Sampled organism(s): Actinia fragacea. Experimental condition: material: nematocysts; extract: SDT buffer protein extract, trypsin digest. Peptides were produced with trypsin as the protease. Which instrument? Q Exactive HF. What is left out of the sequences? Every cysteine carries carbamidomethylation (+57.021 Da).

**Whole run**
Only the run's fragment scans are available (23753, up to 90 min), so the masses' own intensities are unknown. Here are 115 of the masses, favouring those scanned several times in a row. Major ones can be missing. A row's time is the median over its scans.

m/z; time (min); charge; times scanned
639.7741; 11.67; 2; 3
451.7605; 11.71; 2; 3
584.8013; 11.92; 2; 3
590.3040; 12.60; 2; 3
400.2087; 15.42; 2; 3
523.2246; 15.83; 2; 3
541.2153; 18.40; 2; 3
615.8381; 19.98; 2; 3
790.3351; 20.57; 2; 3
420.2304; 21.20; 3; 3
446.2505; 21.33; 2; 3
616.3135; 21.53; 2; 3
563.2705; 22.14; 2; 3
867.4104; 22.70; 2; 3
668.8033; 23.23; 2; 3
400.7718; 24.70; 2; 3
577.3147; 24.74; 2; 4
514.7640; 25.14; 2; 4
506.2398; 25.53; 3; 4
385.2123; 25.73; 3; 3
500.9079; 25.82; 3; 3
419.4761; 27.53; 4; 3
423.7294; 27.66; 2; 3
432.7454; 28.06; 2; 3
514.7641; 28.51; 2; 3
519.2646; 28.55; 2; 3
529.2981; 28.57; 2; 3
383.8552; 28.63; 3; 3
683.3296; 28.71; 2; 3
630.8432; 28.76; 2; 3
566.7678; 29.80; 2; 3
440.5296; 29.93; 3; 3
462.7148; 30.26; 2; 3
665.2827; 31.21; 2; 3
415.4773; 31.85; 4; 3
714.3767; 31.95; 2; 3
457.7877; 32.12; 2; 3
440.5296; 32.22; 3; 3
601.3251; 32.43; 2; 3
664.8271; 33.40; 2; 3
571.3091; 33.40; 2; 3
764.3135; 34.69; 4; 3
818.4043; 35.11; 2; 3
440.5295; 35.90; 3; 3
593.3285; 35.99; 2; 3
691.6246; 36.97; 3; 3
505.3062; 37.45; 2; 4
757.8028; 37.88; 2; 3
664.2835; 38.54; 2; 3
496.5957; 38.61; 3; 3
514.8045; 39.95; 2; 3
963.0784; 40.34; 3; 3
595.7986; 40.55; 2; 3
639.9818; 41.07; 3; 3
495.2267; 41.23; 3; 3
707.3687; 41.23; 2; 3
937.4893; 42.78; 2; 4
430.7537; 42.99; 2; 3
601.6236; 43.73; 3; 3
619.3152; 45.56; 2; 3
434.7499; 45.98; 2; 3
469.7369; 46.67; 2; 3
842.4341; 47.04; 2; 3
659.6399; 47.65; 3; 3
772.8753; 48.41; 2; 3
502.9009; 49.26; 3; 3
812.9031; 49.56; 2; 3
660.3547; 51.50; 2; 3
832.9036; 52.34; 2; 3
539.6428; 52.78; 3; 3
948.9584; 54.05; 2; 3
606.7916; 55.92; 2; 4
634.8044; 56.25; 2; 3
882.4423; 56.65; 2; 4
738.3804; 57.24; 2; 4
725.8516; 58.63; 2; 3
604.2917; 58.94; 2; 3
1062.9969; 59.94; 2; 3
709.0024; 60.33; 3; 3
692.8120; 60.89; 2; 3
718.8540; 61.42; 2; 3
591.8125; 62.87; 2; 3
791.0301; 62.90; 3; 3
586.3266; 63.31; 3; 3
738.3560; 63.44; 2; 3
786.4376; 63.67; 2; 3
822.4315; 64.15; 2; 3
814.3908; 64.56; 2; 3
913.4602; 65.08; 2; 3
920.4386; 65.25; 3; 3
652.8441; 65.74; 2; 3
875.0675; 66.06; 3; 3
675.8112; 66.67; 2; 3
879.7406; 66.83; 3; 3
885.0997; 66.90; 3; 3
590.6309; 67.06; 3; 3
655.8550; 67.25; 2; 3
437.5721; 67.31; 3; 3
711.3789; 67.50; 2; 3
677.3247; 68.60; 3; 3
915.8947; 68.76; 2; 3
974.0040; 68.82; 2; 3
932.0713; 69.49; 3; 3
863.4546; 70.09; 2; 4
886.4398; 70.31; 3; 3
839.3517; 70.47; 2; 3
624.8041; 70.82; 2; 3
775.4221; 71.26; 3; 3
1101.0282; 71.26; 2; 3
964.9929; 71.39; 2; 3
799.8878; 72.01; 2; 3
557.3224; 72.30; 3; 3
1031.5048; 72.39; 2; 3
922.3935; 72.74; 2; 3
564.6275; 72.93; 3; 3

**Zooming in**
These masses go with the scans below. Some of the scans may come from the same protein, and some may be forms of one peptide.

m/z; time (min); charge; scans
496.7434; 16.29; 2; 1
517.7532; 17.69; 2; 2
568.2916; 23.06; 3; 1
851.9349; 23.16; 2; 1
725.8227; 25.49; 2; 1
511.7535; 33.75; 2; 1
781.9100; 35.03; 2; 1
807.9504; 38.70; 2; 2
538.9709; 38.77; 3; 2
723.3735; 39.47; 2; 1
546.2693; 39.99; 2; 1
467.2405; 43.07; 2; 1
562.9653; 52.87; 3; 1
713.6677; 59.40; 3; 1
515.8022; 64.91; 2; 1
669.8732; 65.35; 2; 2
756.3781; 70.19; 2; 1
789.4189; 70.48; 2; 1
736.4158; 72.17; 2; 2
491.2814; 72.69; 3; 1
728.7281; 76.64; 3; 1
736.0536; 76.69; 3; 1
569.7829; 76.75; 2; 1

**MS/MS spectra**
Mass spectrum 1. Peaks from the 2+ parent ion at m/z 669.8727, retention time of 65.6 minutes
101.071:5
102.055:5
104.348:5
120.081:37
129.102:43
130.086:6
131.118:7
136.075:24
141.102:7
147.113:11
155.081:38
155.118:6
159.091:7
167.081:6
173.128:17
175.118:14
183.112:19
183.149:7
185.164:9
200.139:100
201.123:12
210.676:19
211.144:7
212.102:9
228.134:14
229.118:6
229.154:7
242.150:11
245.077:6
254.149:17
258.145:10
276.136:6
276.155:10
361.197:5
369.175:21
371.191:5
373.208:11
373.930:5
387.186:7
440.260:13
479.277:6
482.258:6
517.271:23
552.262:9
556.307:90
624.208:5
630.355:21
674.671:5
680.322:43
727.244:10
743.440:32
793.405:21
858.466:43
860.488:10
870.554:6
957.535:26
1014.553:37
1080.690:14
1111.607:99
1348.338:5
Matched peaks: 175.118 (y1); 517.271 (y4); 630.355 (y5); 743.440 (y6); 858.466 (y7); 957.535 (y8); 1014.553 (y9); 1111.607 (y10); 556.307 (y10++); 228.134 (b2); 200.139 (a2); 155.081 (int PG); 183.149 (int LP-CO); 201.123 (int DL-CO); 211.144 (int LP); 229.118 (int DL); 242.150 (int LQ); 254.149 (int PGV); 369.175 (int PGVD); 482.258 (int PGVDL); 101.071 (Imm-Q)
Putative IDs:
- NLPGVDLLQVDR (99%)
From: 60S ribosomal protein L4-like (LOC116300912, A0A6P8IGA8, Actinia tenebrosa)

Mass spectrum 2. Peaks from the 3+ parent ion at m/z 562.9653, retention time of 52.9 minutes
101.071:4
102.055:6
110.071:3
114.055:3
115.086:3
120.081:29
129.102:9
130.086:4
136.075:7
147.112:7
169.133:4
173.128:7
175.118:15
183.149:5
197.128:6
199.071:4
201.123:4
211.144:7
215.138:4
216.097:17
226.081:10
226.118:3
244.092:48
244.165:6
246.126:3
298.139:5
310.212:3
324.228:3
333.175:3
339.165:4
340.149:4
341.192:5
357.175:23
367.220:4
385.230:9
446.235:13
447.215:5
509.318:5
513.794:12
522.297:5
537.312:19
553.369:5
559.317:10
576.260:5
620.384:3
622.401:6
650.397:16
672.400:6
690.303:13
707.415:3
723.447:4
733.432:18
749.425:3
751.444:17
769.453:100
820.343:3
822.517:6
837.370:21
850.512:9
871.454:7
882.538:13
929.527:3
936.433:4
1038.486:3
Matched peaks: 147.112 (y1); 333.175 (y3); 447.215 (y4); 576.260 (y5); 690.303 (y6); 837.370 (y7); 936.433 (y8); 114.055 (b1); 341.192 (b3); 537.312 (b5); 650.397 (b6); 751.444 (b7); 850.512 (b8); 129.102 (y1-H2O); 130.086 (y1-NH3); 820.343 (y7-NH3); 733.432 (b7-H2O); 367.220 (b7-H2O++); 509.318 (a5); 622.401 (a6); 723.447 (a7); 822.517 (a8); 310.212 (int PVI); 102.055 (Imm-E); 120.081 (Imm-F)
Putative IDs:
- (+42.01)-AARPVITVFNENGEK (99%)
From: 60S ribosomal protein L4-like (LOC116300912, A0A6P8IGA8, Actinia tenebrosa)

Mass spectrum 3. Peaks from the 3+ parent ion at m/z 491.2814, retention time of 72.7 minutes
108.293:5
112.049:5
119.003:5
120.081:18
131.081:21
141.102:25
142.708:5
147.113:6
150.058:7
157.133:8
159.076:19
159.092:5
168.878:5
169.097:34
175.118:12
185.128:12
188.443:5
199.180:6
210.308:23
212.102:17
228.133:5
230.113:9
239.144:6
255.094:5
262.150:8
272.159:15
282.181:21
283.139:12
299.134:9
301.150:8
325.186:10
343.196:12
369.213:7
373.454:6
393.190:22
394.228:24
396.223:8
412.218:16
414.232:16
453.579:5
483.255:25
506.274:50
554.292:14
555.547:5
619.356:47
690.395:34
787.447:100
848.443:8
Matched peaks: 175.118 (y1); 262.150 (y2); 393.190 (y3); 506.274 (y4); 619.356 (y5); 690.395 (y6); 787.447 (y7); 394.228 (y7++); 159.076 (b2); 272.159 (b3); 343.196 (b4); 414.232 (b5); 325.186 (b4-H2O); 396.223 (b5-H2O); 483.255 (b6-H2O); 554.292 (b7-H2O); 131.081 (a2); 141.102 (int PA-CO); 157.133 (int AL-CO); 169.097 (int PA); 185.128 (int AL); 212.102 (int AAS-H2O); 230.113 (int AAS); 282.181 (int ALP); 301.150 (int AASA); 369.213 (int SALP)
Putative IDs:
- SALAASALPALIMSR (99%)
From: 60S ribosomal protein L4-like (LOC116300912, A0A6P8IGA8, Actinia tenebrosa)

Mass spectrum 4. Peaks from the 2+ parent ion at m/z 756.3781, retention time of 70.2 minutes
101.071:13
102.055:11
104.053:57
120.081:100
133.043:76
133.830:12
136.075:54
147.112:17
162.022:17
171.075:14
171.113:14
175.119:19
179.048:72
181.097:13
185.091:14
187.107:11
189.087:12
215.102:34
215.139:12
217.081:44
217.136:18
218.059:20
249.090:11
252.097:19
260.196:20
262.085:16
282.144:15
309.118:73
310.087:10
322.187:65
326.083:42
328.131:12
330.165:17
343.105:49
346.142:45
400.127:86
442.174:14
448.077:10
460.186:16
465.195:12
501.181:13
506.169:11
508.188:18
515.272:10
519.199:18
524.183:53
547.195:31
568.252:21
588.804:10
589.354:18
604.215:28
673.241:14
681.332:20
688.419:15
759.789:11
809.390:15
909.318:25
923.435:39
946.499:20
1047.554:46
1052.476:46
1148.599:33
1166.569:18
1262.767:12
Matched peaks: 147.112 (y1); 260.196 (y2); 589.354 (y5); 688.419 (y6); 946.499 (y8); 1047.554 (y9); 1148.599 (y10); 217.081 (b2); 465.195 (b4); 515.272 (y9-H2O++); 346.142 (b3-H2O); 189.087 (a2); 330.165 (int EVT); 102.055 (Imm-E); 120.081 (Imm-F)
Putative IDs:
- TDFTTEEVTDLLK (99%)
From: Protein OS-9-like (LOC116299184, A0A6P8I8W2, Actinia tenebrosa)

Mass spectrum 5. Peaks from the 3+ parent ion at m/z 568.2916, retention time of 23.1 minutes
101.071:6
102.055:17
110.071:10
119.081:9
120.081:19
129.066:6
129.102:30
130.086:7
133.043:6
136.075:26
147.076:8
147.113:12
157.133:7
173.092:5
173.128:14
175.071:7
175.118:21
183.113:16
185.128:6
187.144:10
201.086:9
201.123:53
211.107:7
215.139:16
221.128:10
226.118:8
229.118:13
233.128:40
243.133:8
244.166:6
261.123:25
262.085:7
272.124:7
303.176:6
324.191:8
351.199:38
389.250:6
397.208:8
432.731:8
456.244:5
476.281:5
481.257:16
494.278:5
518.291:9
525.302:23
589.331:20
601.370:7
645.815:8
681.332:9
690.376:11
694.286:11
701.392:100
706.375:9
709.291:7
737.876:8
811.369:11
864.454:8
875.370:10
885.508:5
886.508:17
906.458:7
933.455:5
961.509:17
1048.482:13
Matched peaks: 175.118 (y1); 389.250 (y3); 518.291 (y4); 589.331 (y5); 690.376 (y6); 933.455 (y8); 1048.482 (y9); 645.815 (y11++); 681.332 (y12++); 737.876 (y13++); 229.118 (b2); 211.107 (b2-H2O); 324.191 (b3-H2O); 102.055 (a1); 201.123 (a2)
Putative IDs:
- EVLANKDNETAETIR (99%)
From: Stress-70 protein, mitochondrial-like (LOC116296580, A0A6P8HYV7, Actinia tenebrosa)

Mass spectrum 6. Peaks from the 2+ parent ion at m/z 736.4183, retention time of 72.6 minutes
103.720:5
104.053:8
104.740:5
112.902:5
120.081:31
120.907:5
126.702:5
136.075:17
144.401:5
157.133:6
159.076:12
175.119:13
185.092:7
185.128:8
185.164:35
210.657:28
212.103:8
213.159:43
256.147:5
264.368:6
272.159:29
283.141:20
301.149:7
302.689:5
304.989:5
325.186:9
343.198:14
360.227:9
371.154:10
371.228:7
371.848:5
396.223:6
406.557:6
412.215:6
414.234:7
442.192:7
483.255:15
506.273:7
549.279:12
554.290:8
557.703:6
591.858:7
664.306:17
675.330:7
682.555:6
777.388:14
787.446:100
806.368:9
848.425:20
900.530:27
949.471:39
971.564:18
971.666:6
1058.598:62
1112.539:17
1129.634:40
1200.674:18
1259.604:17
The same neutral mass as scan 3, in a different charge state and at about the same time. Shared peaks include scan 3's b2, b3, b4, b5, y1, y4 and y7.
Matched peaks: 175.119 (y1); 506.273 (y4); 787.446 (y7); 900.530 (y8); 971.564 (y9); 1058.598 (y10); 1129.634 (y11); 1200.674 (y12); 159.076 (b2); 272.159 (b3); 343.198 (b4); 414.234 (b5); 325.186 (b4-H2O); 396.223 (b5-H2O); 483.255 (b6-H2O); 554.290 (b7-H2O); 157.133 (int AL-CO); 185.128 (int AL); 301.149 (int AASA); 104.053 (Imm-M)
Putative IDs:
- SALAASALPALIMSR (99%)
From: 60S ribosomal protein L4-like (LOC116300912, A0A6P8IGA8, Actinia tenebrosa)

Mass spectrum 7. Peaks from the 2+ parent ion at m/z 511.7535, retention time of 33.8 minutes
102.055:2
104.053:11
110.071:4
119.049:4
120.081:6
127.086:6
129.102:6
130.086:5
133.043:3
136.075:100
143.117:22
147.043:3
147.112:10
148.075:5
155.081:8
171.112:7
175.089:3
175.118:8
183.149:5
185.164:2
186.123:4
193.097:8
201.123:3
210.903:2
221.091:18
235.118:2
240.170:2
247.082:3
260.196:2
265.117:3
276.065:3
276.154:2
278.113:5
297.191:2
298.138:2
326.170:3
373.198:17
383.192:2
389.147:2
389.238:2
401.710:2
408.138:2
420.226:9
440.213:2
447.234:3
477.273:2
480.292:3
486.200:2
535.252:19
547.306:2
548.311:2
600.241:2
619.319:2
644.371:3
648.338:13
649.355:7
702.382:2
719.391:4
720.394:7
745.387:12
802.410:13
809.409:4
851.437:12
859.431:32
Matched peaks: 147.112 (y1); 260.196 (y2); 420.226 (y3); 535.252 (y4); 648.338 (y5); 745.387 (y6); 373.198 (y6++); 802.410 (y7); 401.710 (y7++); 859.431 (y8); 221.091 (b2); 278.113 (b3); 129.102 (y1-H2O); 130.086 (y1-NH3); 193.097 (a2); 127.086 (int GP-CO); 155.081 (int GP); 276.065 (int DC); 326.170 (int PID); 383.192 (int GPID); 389.147 (int IDC); 486.200 (int PIDC); 133.043 (Imm-C(cam)); 136.075 (Imm-Y)
Putative IDs:
- YGGPIDCIK (99%)
From: Mitochondrial carnitine/acylcarnitine carrier protein-like (LOC116287794, A0A6P8H1T1, Actinia tenebrosa)

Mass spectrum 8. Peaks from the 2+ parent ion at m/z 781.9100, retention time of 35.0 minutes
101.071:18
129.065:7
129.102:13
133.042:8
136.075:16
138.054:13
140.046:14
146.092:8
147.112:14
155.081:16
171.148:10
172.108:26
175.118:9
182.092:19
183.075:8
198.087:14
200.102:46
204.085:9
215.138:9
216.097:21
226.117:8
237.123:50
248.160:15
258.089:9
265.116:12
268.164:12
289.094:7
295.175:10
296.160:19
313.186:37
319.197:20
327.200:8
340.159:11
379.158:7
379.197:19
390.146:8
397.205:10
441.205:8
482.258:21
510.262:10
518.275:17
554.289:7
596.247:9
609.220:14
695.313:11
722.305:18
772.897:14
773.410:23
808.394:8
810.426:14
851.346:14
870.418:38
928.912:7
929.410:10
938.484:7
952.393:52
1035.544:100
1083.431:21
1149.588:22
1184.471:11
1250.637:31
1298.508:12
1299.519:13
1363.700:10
Matched peaks: 147.112 (y1); 248.160 (y2); 319.197 (y3); 482.258 (y4); 810.426 (y7); 938.484 (y8); 1035.544 (y9); 518.275 (y9++); 1149.588 (y10); 1250.637 (y11); 1363.700 (y12); 200.102 (b2); 313.186 (b3); 129.102 (y1-H2O); 182.092 (b2-H2O); 183.075 (b2-NH3); 295.175 (b3-H2O); 296.160 (b3-NH3); 397.205 (b4-NH3); 510.262 (b5-H2O); 101.071 (a1); 172.108 (a2); 772.897 (p-H2O++); 198.087 (int TN-H2O); 215.138 (int IT); 216.097 (int TN); 226.117 (int PQ); 340.159 (int NPQ); 441.205 (int TNPQ); 554.289 (int PQNTL); 136.075 (Imm-Y)
Putative IDs:
- QAITNPQNTLYATK (99%)
From: Stress-70 protein, mitochondrial-like (LOC116296580, A0A6P8HYV7, Actinia tenebrosa)

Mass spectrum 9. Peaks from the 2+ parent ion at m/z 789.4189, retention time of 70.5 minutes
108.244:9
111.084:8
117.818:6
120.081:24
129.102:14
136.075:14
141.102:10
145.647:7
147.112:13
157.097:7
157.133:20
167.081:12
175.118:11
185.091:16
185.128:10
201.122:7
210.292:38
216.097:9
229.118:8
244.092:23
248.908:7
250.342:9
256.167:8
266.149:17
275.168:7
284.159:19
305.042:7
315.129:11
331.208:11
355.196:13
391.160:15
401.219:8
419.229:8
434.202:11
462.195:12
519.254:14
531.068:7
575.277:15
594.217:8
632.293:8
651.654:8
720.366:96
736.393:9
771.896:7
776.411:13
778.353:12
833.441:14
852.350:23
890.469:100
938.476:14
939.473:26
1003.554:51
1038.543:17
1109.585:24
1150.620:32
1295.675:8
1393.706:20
Matched peaks: 175.118 (y1); 331.208 (y3); 720.366 (y6); 833.441 (y7); 890.469 (y8); 1003.554 (y9); 1150.620 (y10); 1393.706 (y12); 185.128 (b2); 575.277 (b5); 157.133 (a2); 129.102 (int VG-CO); 157.097 (int VG); 201.122 (int EV-CO); 216.097 (int DQ-CO); 229.118 (int EV); 244.092 (int DQ); 315.129 (int ADQ); 391.160 (int DQF); 462.195 (int ADQF); 120.081 (Imm-F); 136.075 (Imm-Y)
Putative IDs:
- IADQFLGLPYEVGR (99%)
From: Lysine-specific histone demethylase (LOC116302459, A0A6P8ILW4, Actinia tenebrosa)

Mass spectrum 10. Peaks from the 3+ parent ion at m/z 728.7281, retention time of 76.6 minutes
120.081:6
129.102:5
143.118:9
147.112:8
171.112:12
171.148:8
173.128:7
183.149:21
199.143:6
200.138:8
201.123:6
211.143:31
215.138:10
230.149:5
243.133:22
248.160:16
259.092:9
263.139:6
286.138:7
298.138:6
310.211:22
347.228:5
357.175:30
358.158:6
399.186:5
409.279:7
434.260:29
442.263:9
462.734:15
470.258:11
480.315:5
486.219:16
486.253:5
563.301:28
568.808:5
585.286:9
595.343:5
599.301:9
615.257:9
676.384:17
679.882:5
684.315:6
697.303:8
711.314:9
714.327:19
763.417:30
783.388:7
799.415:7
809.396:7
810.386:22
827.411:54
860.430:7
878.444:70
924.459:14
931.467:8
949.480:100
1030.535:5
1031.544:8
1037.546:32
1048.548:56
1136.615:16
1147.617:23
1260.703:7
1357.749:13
Matched peaks: 147.112 (y1); 248.160 (y2); 347.228 (y3); 434.260 (y4); 563.301 (y5); 676.384 (y6); 763.417 (y7); 878.444 (y8); 949.480 (y9); 1048.548 (y10); 1147.617 (y11); 1260.703 (y12); 1357.749 (y13); 243.133 (b2); 357.175 (b3); 470.258 (b4); 599.301 (b5); 827.411 (b7); 924.459 (b8); 1037.546 (b9); 1136.615 (b10); 129.102 (y1-H2O); 230.149 (y2-H2O); 860.430 (y8-H2O); 931.467 (y9-H2O); 1030.535 (y10-H2O); 711.314 (b6-NH3); 809.396 (b7-H2O); 810.386 (b7-NH3); 215.138 (a2); 442.263 (a4); 799.415 (a7); 143.118 (int VA-CO); 171.112 (int VA); 171.148 (int VV-CO); 173.128 (int SI-CO); 183.149 (int PL-CO); 199.143 (int VV); 201.123 (int SI); 211.143 (int PL); 259.092 (int EE); 286.138 (int VAD); 310.211 (int VPL); 358.158 (int EEV); 409.279 (int VPLV); 480.315 (int PLVVA); 486.219 (int ENIE); 595.343 (int PLVVAD)
Putative IDs:
- IENIEEVPLVVADSIESVTK (99%)
From: 60S ribosomal protein L4-like (LOC116300912, A0A6P8IGA8, Actinia tenebrosa)

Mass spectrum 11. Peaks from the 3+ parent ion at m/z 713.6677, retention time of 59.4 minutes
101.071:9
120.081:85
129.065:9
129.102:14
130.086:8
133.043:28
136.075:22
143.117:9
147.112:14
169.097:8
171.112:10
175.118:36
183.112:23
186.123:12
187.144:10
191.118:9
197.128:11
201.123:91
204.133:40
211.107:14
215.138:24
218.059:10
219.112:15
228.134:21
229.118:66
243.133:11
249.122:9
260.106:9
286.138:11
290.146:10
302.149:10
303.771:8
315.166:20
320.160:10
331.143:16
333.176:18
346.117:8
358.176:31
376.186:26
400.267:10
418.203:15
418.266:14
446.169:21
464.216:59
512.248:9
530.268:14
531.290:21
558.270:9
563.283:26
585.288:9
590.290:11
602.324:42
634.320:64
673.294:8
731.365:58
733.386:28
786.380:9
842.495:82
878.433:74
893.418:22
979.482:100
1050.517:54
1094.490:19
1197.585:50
Matched peaks: 147.112 (y1); 204.133 (y2); 333.176 (y3); 464.216 (y4); 563.283 (y5); 634.320 (y6); 733.386 (y7); 893.418 (y8); 1094.490 (y10); 129.065 (b2); 228.134 (b3); 558.270 (b6); 673.294 (b7); 786.380 (b8); 129.102 (y1-H2O); 130.086 (y1-NH3); 186.123 (y2-H2O); 315.166 (y3-H2O); 101.071 (a2); 286.138 (int GID); 331.143 (int AVC); 446.169 (int CGID); 133.043 (Imm-C(cam))
Putative IDs:
- GAVCGIDLGTTNSCVAVMEGK (99%)
From: Stress-70 protein, mitochondrial-like (LOC116296580, A0A6P8HYV7, Actinia tenebrosa)

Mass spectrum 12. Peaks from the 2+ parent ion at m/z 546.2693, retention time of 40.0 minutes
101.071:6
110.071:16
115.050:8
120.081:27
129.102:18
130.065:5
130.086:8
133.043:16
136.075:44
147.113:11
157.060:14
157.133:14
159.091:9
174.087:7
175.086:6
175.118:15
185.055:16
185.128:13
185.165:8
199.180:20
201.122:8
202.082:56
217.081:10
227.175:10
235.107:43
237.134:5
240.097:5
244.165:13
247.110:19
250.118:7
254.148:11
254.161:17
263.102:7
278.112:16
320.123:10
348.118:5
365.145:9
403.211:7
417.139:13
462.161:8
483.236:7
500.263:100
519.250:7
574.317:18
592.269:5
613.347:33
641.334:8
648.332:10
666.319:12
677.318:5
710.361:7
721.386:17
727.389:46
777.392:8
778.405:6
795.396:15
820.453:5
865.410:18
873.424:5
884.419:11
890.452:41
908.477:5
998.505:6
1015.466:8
Matched peaks: 247.110 (y2); 403.211 (y3); 500.263 (y4); 613.347 (y5); 727.389 (y6); 890.452 (y7); 202.082 (b2); 365.145 (b3); 592.269 (b5); 483.236 (y4-NH3); 710.361 (y6-NH3); 873.424 (y7-NH3); 185.055 (b2-NH3); 348.118 (b3-NH3); 462.161 (b4-NH3); 174.087 (a2); 250.118 (int YN-CO); 254.161 (int PR); 278.112 (int YN); 136.075 (Imm-Y)
Putative IDs:
- NSYNLPRPM (99%)
From: 60S ribosomal protein L4-like (LOC116300912, A0A6P8IGA8, Actinia tenebrosa)

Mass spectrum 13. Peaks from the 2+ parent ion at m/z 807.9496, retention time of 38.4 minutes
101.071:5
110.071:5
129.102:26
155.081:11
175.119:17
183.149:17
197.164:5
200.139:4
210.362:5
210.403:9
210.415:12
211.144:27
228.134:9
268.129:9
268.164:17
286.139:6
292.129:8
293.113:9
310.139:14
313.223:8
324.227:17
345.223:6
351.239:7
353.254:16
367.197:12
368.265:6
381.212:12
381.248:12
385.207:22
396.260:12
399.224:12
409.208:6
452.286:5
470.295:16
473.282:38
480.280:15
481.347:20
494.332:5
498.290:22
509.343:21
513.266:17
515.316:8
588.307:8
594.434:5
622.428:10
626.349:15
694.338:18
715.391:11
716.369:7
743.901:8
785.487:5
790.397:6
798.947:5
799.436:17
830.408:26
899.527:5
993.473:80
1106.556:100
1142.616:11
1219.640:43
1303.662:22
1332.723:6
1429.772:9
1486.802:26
Matched peaks: 175.119 (y1); 345.223 (y3); 473.282 (y4); 588.307 (y5); 716.369 (y6); 830.408 (y7); 993.473 (y8); 1106.556 (y9); 1219.640 (y10); 1332.723 (y11); 1429.772 (y12); 715.391 (y12++); 1486.802 (y13); 743.901 (y13++); 396.260 (b4); 509.343 (b5); 622.428 (b6); 785.487 (b7); 899.527 (b8); 1142.616 (b10); 368.265 (a4); 481.347 (a5); 594.434 (a6); 798.947 (p-H2O++); 799.436 (p-NH3++); 155.081 (int GP); 183.149 (int PL-CO); 211.144 (int PL); 268.164 (int GPL); 324.227 (int PLI); 381.248 (int GPLI); 101.071 (Imm-Q)
Putative IDs:
- KGPLIIYNQDQGIR (99%)
From: 60S ribosomal protein L4-like (LOC116300912, A0A6P8IGA8, Actinia tenebrosa)

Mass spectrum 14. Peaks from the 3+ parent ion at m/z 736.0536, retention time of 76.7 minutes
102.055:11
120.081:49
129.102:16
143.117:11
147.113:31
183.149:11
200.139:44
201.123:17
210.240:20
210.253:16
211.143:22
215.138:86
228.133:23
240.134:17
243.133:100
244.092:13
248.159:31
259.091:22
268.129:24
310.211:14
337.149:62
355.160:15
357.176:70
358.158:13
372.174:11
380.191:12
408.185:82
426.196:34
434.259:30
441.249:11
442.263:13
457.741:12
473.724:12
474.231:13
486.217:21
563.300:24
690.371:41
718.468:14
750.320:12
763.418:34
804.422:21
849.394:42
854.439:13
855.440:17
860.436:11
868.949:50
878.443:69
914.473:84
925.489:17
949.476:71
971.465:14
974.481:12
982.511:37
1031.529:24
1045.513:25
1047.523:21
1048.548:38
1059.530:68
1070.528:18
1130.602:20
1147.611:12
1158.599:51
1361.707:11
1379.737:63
Relative to scan 10, this peptide measures about 21.98 Da heavier. Recurring here: scan 10's y2, y4, y5, y7, y8, y9, y10 and y11. Moved by the same mass: that scan's b7 to 849.394, b9 to 1059.530, b10 to 1158.599.
Matched peaks: 147.113 (y1); 248.159 (y2); 434.259 (y4); 563.300 (y5); 763.418 (y7); 878.443 (y8); 949.476 (y9); 1048.548 (y10); 1147.611 (y11); 804.422 (y15++); 868.949 (y16++); 925.489 (y17++); 982.511 (y18++); 243.133 (b2); 357.176 (b3); 750.320 (b6); 849.394 (b7); 1059.530 (b9); 1158.599 (b10); 129.102 (y1-H2O); 860.436 (y8-H2O); 1031.529 (y10-NH3); 215.138 (a2); 1130.602 (a10); 183.149 (int PL-CO); 200.139 (int NI-CO); 201.123 (int SI); 211.143 (int PL); 228.133 (int NI); 244.092 (int EN); 310.211 (int VPL); 486.217 (int ENIE); 102.055 (Imm-E)
Putative IDs:
- IENIEEVPLVVADSIESVTK, carrying a sodium ion in place of a proton (+21.982 Da) at an undetermined site (90%)
From: 60S ribosomal protein L4-like (LOC116300912, A0A6P8IGA8, Actinia tenebrosa)

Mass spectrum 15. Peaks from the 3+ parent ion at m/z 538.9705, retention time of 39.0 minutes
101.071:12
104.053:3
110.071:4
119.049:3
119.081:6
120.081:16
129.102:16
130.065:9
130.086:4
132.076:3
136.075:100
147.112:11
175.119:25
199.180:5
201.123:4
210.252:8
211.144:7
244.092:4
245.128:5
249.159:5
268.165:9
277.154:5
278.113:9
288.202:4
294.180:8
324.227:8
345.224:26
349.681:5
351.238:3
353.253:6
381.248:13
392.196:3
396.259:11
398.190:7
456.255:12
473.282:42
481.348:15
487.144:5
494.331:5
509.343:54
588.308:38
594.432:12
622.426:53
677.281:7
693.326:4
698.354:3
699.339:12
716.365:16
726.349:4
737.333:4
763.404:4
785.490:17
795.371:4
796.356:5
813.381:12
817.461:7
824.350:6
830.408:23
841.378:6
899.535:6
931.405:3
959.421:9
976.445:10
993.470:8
Same neutral mass as scan 13, in a different charge state. The peaks in common include that scan's b8, y1, y3, y4, y5, y6, y7 and y8.
Matched peaks: 175.119 (y1); 288.202 (y2); 345.224 (y3); 473.282 (y4); 588.308 (y5); 716.365 (y6); 830.408 (y7); 993.470 (y8); 396.259 (b4); 509.343 (b5); 622.426 (b6); 785.490 (b7); 899.535 (b8); 456.255 (y4-NH3); 698.354 (y6-H2O); 699.339 (y6-NH3); 349.681 (y6-H2O++); 813.381 (y7-NH3); 976.445 (y8-NH3); 481.348 (a5); 594.432 (a6); 211.144 (int PL); 244.092 (int QD); 249.159 (int IY-CO); 268.165 (int GPL); 277.154 (int IY); 278.113 (int YN); 324.227 (int PLI); 381.248 (int GPLI); 101.071 (Imm-Q); 136.075 (Imm-Y)
Putative IDs:
- KGPLIIYNQDQGIR (99%)
From: 60S ribosomal protein L4-like (LOC116300912, A0A6P8IGA8, Actinia tenebrosa)

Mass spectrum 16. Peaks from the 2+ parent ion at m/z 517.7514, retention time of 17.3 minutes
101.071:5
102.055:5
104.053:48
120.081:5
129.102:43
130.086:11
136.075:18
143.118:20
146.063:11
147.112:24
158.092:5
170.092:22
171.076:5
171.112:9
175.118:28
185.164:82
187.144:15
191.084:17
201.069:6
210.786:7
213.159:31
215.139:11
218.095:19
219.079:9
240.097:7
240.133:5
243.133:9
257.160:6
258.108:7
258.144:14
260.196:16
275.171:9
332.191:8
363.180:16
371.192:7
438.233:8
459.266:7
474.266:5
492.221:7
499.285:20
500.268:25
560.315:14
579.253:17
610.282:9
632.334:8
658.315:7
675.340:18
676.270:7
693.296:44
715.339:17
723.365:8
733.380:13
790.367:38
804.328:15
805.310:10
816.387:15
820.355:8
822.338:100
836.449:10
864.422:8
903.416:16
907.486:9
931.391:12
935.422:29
Matched peaks: 175.118 (y1); 363.180 (y3); 492.221 (y4); 579.253 (y5); 693.296 (y6); 822.338 (y7); 935.422 (y8); 213.159 (b2); 158.092 (y1-NH3); 676.270 (y6-NH3); 804.328 (y7-H2O); 805.310 (y7-NH3); 438.233 (b4-H2O); 185.164 (a2); 215.139 (int LE-CO); 243.133 (int LE); 102.055 (Imm-E); 104.053 (Imm-M)
Putative IDs:
- VLENSEGMR (99%)
From: Stress-70 protein, mitochondrial-like (LOC116296580, A0A6P8HYV7, Actinia tenebrosa)

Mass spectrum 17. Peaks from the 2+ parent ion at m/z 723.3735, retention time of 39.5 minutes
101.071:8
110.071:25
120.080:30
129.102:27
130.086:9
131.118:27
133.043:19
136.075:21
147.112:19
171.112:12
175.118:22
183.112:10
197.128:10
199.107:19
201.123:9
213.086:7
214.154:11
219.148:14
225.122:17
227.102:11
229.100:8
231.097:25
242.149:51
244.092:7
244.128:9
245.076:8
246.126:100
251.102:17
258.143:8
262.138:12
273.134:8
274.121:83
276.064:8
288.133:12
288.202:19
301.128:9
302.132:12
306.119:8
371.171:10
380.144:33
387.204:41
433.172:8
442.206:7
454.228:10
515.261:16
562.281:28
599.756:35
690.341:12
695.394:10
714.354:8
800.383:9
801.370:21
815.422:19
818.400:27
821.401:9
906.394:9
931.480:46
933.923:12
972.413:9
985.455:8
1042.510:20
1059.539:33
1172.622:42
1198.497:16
Matched peaks: 147.112 (y1); 562.281 (y6); 690.341 (y7); 818.400 (y8); 931.480 (y9); 1059.539 (y10); 1172.622 (y11); 274.121 (b2); 387.204 (b3); 515.261 (b4); 129.102 (y1-H2O); 130.086 (y1-NH3); 258.143 (y2-H2O); 273.134 (y6-NH3++); 800.383 (y8-H2O); 801.370 (y8-NH3); 1042.510 (y10-NH3); 133.043 (a1); 246.126 (a2); 214.154 (int LQ-CO); 242.149 (int LQ); 101.071 (Imm-Q)
Putative IDs:
- CLLQIQQASGAEK (99%)
From: Mitochondrial carnitine/acylcarnitine carrier protein-like (LOC116287794, A0A6P8H1T1, Actinia tenebrosa)

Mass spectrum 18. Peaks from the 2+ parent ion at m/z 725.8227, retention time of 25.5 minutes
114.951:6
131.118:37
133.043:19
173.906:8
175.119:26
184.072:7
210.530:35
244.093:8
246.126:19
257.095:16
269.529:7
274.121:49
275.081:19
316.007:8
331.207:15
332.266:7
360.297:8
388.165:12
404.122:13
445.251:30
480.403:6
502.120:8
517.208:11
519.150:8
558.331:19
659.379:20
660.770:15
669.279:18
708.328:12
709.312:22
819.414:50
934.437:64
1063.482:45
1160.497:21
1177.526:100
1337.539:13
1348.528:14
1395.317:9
Matched peaks: 175.119 (y1); 331.207 (y3); 445.251 (y4); 558.331 (y5); 659.379 (y6); 819.414 (y7); 934.437 (y8); 1063.482 (y9); 1177.526 (y10); 1337.539 (y11); 669.279 (y11++); 274.121 (b2); 388.165 (b3); 517.208 (b4); 1160.497 (y10-NH3); 660.770 (y11-NH3++); 246.126 (a2); 244.093 (int NE); 275.081 (int CN); 404.122 (int CNE); 519.150 (int CNED); 133.043 (Imm-C(cam))
Putative IDs:
- ICNEDCTINGVR (99%)
From: Cytochrome P450 3A4-like isoform X1 (LOC116290469, A0A6P8HCJ3, Actinia tenebrosa)

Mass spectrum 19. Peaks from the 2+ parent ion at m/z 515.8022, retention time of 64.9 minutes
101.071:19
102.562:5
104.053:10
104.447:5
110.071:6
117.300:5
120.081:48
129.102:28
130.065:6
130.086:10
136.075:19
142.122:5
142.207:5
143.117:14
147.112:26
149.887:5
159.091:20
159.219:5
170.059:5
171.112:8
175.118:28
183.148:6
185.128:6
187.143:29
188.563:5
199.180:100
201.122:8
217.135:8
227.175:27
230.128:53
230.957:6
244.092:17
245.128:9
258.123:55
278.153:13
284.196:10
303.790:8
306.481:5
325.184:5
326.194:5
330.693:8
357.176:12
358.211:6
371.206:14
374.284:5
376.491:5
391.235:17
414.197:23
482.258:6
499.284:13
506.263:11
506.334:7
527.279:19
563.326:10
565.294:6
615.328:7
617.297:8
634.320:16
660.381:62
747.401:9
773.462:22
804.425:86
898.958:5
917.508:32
Matched peaks: 147.112 (y1); 278.153 (y2); 391.235 (y3); 506.263 (y4); 634.320 (y5); 747.401 (y6); 804.425 (y7); 917.508 (y8); 227.175 (b2); 284.196 (b3); 129.102 (y1-H2O); 130.086 (y1-NH3); 617.297 (y5-NH3); 199.180 (a2); 357.176 (int IQD); 414.197 (int GIQD); 101.071 (Imm-Q); 104.053 (Imm-M)
Putative IDs:
- ILGIQDLMK (99%)
From: Lysine-specific histone demethylase (LOC116302459, A0A6P8ILW4, Actinia tenebrosa)

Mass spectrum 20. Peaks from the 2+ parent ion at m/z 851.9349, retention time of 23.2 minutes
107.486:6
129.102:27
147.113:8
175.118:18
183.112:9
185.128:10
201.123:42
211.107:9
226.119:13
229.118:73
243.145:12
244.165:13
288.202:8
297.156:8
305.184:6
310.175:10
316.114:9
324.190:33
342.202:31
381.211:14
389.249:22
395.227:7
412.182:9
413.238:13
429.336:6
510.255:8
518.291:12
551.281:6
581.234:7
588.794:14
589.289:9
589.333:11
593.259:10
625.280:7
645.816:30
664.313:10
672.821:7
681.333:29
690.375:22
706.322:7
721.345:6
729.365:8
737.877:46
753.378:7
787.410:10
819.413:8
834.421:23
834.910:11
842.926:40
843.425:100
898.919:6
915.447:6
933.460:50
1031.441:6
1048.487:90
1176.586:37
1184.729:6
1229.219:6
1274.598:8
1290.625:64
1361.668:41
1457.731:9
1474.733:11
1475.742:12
Same neutral mass as scan 5, at another charge and at about the same time. Shared peaks include scan 5's y4, y5, y6, y8, y9, y11++, y12++ and y13++.
Matched peaks: 175.118 (y1); 288.202 (y2); 389.249 (y3); 518.291 (y4); 589.333 (y5); 690.375 (y6); 819.413 (y7); 933.460 (y8); 1048.487 (y9); 1176.586 (y10); 588.794 (y10++); 1290.625 (y11); 645.816 (y11++); 1361.668 (y12); 681.333 (y12++); 1474.733 (y13); 737.877 (y13++); 787.410 (y14++); 229.118 (b2); 342.202 (b3); 413.238 (b4); 915.447 (y8-H2O); 672.821 (y12-NH3++); 1457.731 (y13-NH3); 729.365 (y13-NH3++); 211.107 (b2-H2O); 324.190 (b3-H2O); 395.227 (b4-H2O); 510.255 (b5-NH3); 753.378 (b7-NH3); 201.123 (a2); 842.926 (p-H2O++); 843.425 (p-NH3++); 185.128 (int LA); 243.145 (int NK); 1475.742 (y13 13C)
Putative IDs:
- EVLANKDNETAETIR (99%)
From: Stress-70 protein, mitochondrial-like (LOC116296580, A0A6P8HYV7, Actinia tenebrosa)

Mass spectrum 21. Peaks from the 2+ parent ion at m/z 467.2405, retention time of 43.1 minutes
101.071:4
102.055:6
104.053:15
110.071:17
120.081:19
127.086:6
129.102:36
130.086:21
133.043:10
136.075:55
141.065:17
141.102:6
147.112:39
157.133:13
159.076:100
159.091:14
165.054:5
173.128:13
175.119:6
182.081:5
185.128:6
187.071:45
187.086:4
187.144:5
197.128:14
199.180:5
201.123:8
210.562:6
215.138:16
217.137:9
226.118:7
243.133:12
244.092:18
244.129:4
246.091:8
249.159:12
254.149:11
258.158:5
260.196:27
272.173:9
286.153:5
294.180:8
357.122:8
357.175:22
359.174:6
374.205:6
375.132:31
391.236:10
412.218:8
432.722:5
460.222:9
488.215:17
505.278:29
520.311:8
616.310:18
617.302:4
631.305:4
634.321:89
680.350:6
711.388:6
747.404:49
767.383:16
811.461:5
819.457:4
Matched peaks: 147.112 (y1); 260.196 (y2); 391.236 (y3); 505.278 (y4); 634.321 (y5); 747.404 (y6); 374.205 (y6++); 187.071 (b2); 129.102 (y1-H2O); 130.086 (y1-NH3); 616.310 (y5-H2O); 159.076 (a2); 157.133 (int AI-CO); 185.128 (int AI); 215.138 (int IE-CO); 243.133 (int IE); 244.092 (int EN); 246.091 (int NM); 357.122 (int ENM-H2O); 357.175 (int IEN); 359.174 (int NMI); 375.132 (int ENM); 488.215 (int IENM); 102.055 (Imm-E); 104.053 (Imm-M)
Putative IDs:
- DAIENMIK (99%)
From: Stress-70 protein, mitochondrial-like (LOC116296580, A0A6P8HYV7, Actinia tenebrosa)

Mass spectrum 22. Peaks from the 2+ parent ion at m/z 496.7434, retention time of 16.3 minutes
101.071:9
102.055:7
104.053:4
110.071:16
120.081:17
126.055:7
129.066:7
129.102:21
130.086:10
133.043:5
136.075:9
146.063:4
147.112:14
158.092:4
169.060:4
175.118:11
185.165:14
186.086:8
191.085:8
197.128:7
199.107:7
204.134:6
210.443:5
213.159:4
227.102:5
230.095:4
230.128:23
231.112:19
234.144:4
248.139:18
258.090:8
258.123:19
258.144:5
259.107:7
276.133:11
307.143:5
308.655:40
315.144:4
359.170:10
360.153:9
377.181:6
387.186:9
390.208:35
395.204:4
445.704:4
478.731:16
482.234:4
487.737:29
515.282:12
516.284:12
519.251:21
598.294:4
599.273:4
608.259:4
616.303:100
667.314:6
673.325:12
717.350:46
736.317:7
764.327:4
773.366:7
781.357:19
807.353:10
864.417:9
Matched peaks: 175.118 (y1); 390.208 (y4); 519.251 (y5); 616.303 (y6); 308.655 (y6++); 717.350 (y7); 864.417 (y8); 276.133 (b2); 377.181 (b3); 158.092 (y1-NH3); 598.294 (y6-H2O); 599.273 (y6-NH3); 258.123 (b2-H2O); 259.107 (b2-NH3); 359.170 (b3-H2O); 360.153 (b3-NH3); 101.071 (a1); 248.139 (a2); 487.737 (p-H2O++); 199.107 (int TP); 227.102 (int PE); 102.055 (Imm-E); 120.081 (Imm-F)
Putative IDs:
- QFTPEGGTR (99%)
From: Mitochondrial carnitine/acylcarnitine carrier protein-like (LOC116287794, A0A6P8H1T1, Actinia tenebrosa)
Further peaks fit a co-eluting peptide: LVNGGASYGR, charge 2, m/z 497.26; its peaks: 213.159 (b2); 395.204 (y3); 482.234 (y4); 667.314 (y7); 781.357 (y8)

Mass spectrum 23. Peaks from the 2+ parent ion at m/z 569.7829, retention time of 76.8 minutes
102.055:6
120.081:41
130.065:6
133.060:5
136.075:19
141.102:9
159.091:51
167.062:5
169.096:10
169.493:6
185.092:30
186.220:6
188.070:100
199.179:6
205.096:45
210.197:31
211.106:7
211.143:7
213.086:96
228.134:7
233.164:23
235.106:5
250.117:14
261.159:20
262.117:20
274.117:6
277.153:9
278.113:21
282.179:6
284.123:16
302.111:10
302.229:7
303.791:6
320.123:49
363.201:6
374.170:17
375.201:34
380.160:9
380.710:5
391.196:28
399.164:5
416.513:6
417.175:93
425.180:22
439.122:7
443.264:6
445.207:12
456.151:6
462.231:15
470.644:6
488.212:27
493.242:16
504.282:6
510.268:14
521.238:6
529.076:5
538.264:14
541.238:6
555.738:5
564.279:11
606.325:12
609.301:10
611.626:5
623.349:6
Matched peaks: 205.096 (y1); 320.123 (y2); 417.175 (y3); 488.212 (y4); 261.159 (b2); 375.201 (b3); 538.264 (b4); 302.111 (y2-H2O); 399.164 (y3-H2O); 521.238 (b4-NH3); 233.164 (a2); 510.268 (a4); 282.179 (int LAP); 284.123 (int APD); 391.196 (int NYL); 425.180 (int FNY); 462.231 (int NYLA); 120.081 (Imm-F); 136.075 (Imm-Y); 159.091 (Imm-W)
Putative IDs:
- LFNYLAPDW (99%)
From: Mitochondrial carnitine/acylcarnitine carrier protein-like (LOC116287794, A0A6P8H1T1, Actinia tenebrosa)

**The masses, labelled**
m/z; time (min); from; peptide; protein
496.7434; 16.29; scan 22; QFTPEGGTR; Mitochondrial carnitine/acylcarnitine carrier protein-like (A0A6P8H1T1)
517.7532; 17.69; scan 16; VLENSEGMR; Stress-70 protein, mitochondrial-like (A0A6P8HYV7)
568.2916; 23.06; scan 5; EVLANKDNETAETIR; Stress-70 protein, mitochondrial-like (A0A6P8HYV7)
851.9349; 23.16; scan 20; EVLANKDNETAETIR; Stress-70 protein, mitochondrial-like (A0A6P8HYV7)
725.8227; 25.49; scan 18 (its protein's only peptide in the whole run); ICNEDCTINGVR; Cytochrome P450 3A4-like isoform X1 (A0A6P8HCJ3) (rests on one peptide)
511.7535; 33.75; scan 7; YGGPIDCIK; Mitochondrial carnitine/acylcarnitine carrier protein-like (A0A6P8H1T1)
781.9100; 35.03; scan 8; QAITNPQNTLYATK; Stress-70 protein, mitochondrial-like (A0A6P8HYV7)
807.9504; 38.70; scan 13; KGPLIIYNQDQGIR; 60S ribosomal protein L4-like (A0A6P8IGA8)
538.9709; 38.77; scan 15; KGPLIIYNQDQGIR; 60S ribosomal protein L4-like (A0A6P8IGA8)
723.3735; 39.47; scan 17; CLLQIQQASGAEK; Mitochondrial carnitine/acylcarnitine carrier protein-like (A0A6P8H1T1)
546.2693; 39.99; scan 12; NSYNLPRPM; 60S ribosomal protein L4-like (A0A6P8IGA8)
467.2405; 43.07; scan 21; DAIENMIK; Stress-70 protein, mitochondrial-like (A0A6P8HYV7)
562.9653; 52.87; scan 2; (+42.01)-AARPVITVFNENGEK; 60S ribosomal protein L4-like (A0A6P8IGA8)
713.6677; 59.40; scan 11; GAVCGIDLGTTNSCVAVMEGK; Stress-70 protein, mitochondrial-like (A0A6P8HYV7)
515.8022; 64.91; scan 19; ILGIQDLMK; Lysine-specific histone demethylase (A0A6P8ILW4)
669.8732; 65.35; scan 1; NLPGVDLLQVDR; 60S ribosomal protein L4-like (A0A6P8IGA8)
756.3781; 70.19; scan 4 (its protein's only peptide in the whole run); TDFTTEEVTDLLK; Protein OS-9-like (A0A6P8I8W2) (rests on one peptide)
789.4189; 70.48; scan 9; IADQFLGLPYEVGR; Lysine-specific histone demethylase (A0A6P8ILW4)
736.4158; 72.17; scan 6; SALAASALPALIMSR; 60S ribosomal protein L4-like (A0A6P8IGA8)
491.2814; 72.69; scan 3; SALAASALPALIMSR; 60S ribosomal protein L4-like (A0A6P8IGA8)
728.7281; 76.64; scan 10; IENIEEVPLVVADSIESVTK; 60S ribosomal protein L4-like (A0A6P8IGA8)
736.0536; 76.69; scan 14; IENIEEVPLVVADSIESVTK + a sodium ion in place of a proton (+21.982 Da) (site open); 60S ribosomal protein L4-like (A0A6P8IGA8)
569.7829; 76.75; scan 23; LFNYLAPDW; Mitochondrial carnitine/acylcarnitine carrier protein-like (A0A6P8H1T1)

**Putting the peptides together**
- Scans 1, 2, 3, 6, 10, 12, 13, 14 and 15: 6 peptides of 60S ribosomal protein L4-like (LOC116300912, A0A6P8IGA8, Actinia tenebrosa). These scans cover residues 2-16, 124-138, 142-161, 203-216, 221-232 and 273-281 of its 359 residues.
- Scans 5, 8, 11, 16, 20 and 21: 5 peptides of Stress-70 protein, mitochondrial-like (LOC116296580, A0A6P8HYV7, Actinia tenebrosa). These scans cover residues 56-76, 80-88, 111-124, 496-503 and 560-574 of its 626 residues.
- Scans 7, 17, 22 and 23: 4 peptides of Mitochondrial carnitine/acylcarnitine carrier protein-like (LOC116287794, A0A6P8H1T1, Actinia tenebrosa). These scans cover residues 150-162, 164-172, 211-219 and 308-316 of its 316 residues.
- Scans 9 and 19: 2 peptides of Lysine-specific histone demethylase (LOC116302459, A0A6P8ILW4, Actinia tenebrosa). These scans cover residues 407-415 and 829-842 of its 851 residues.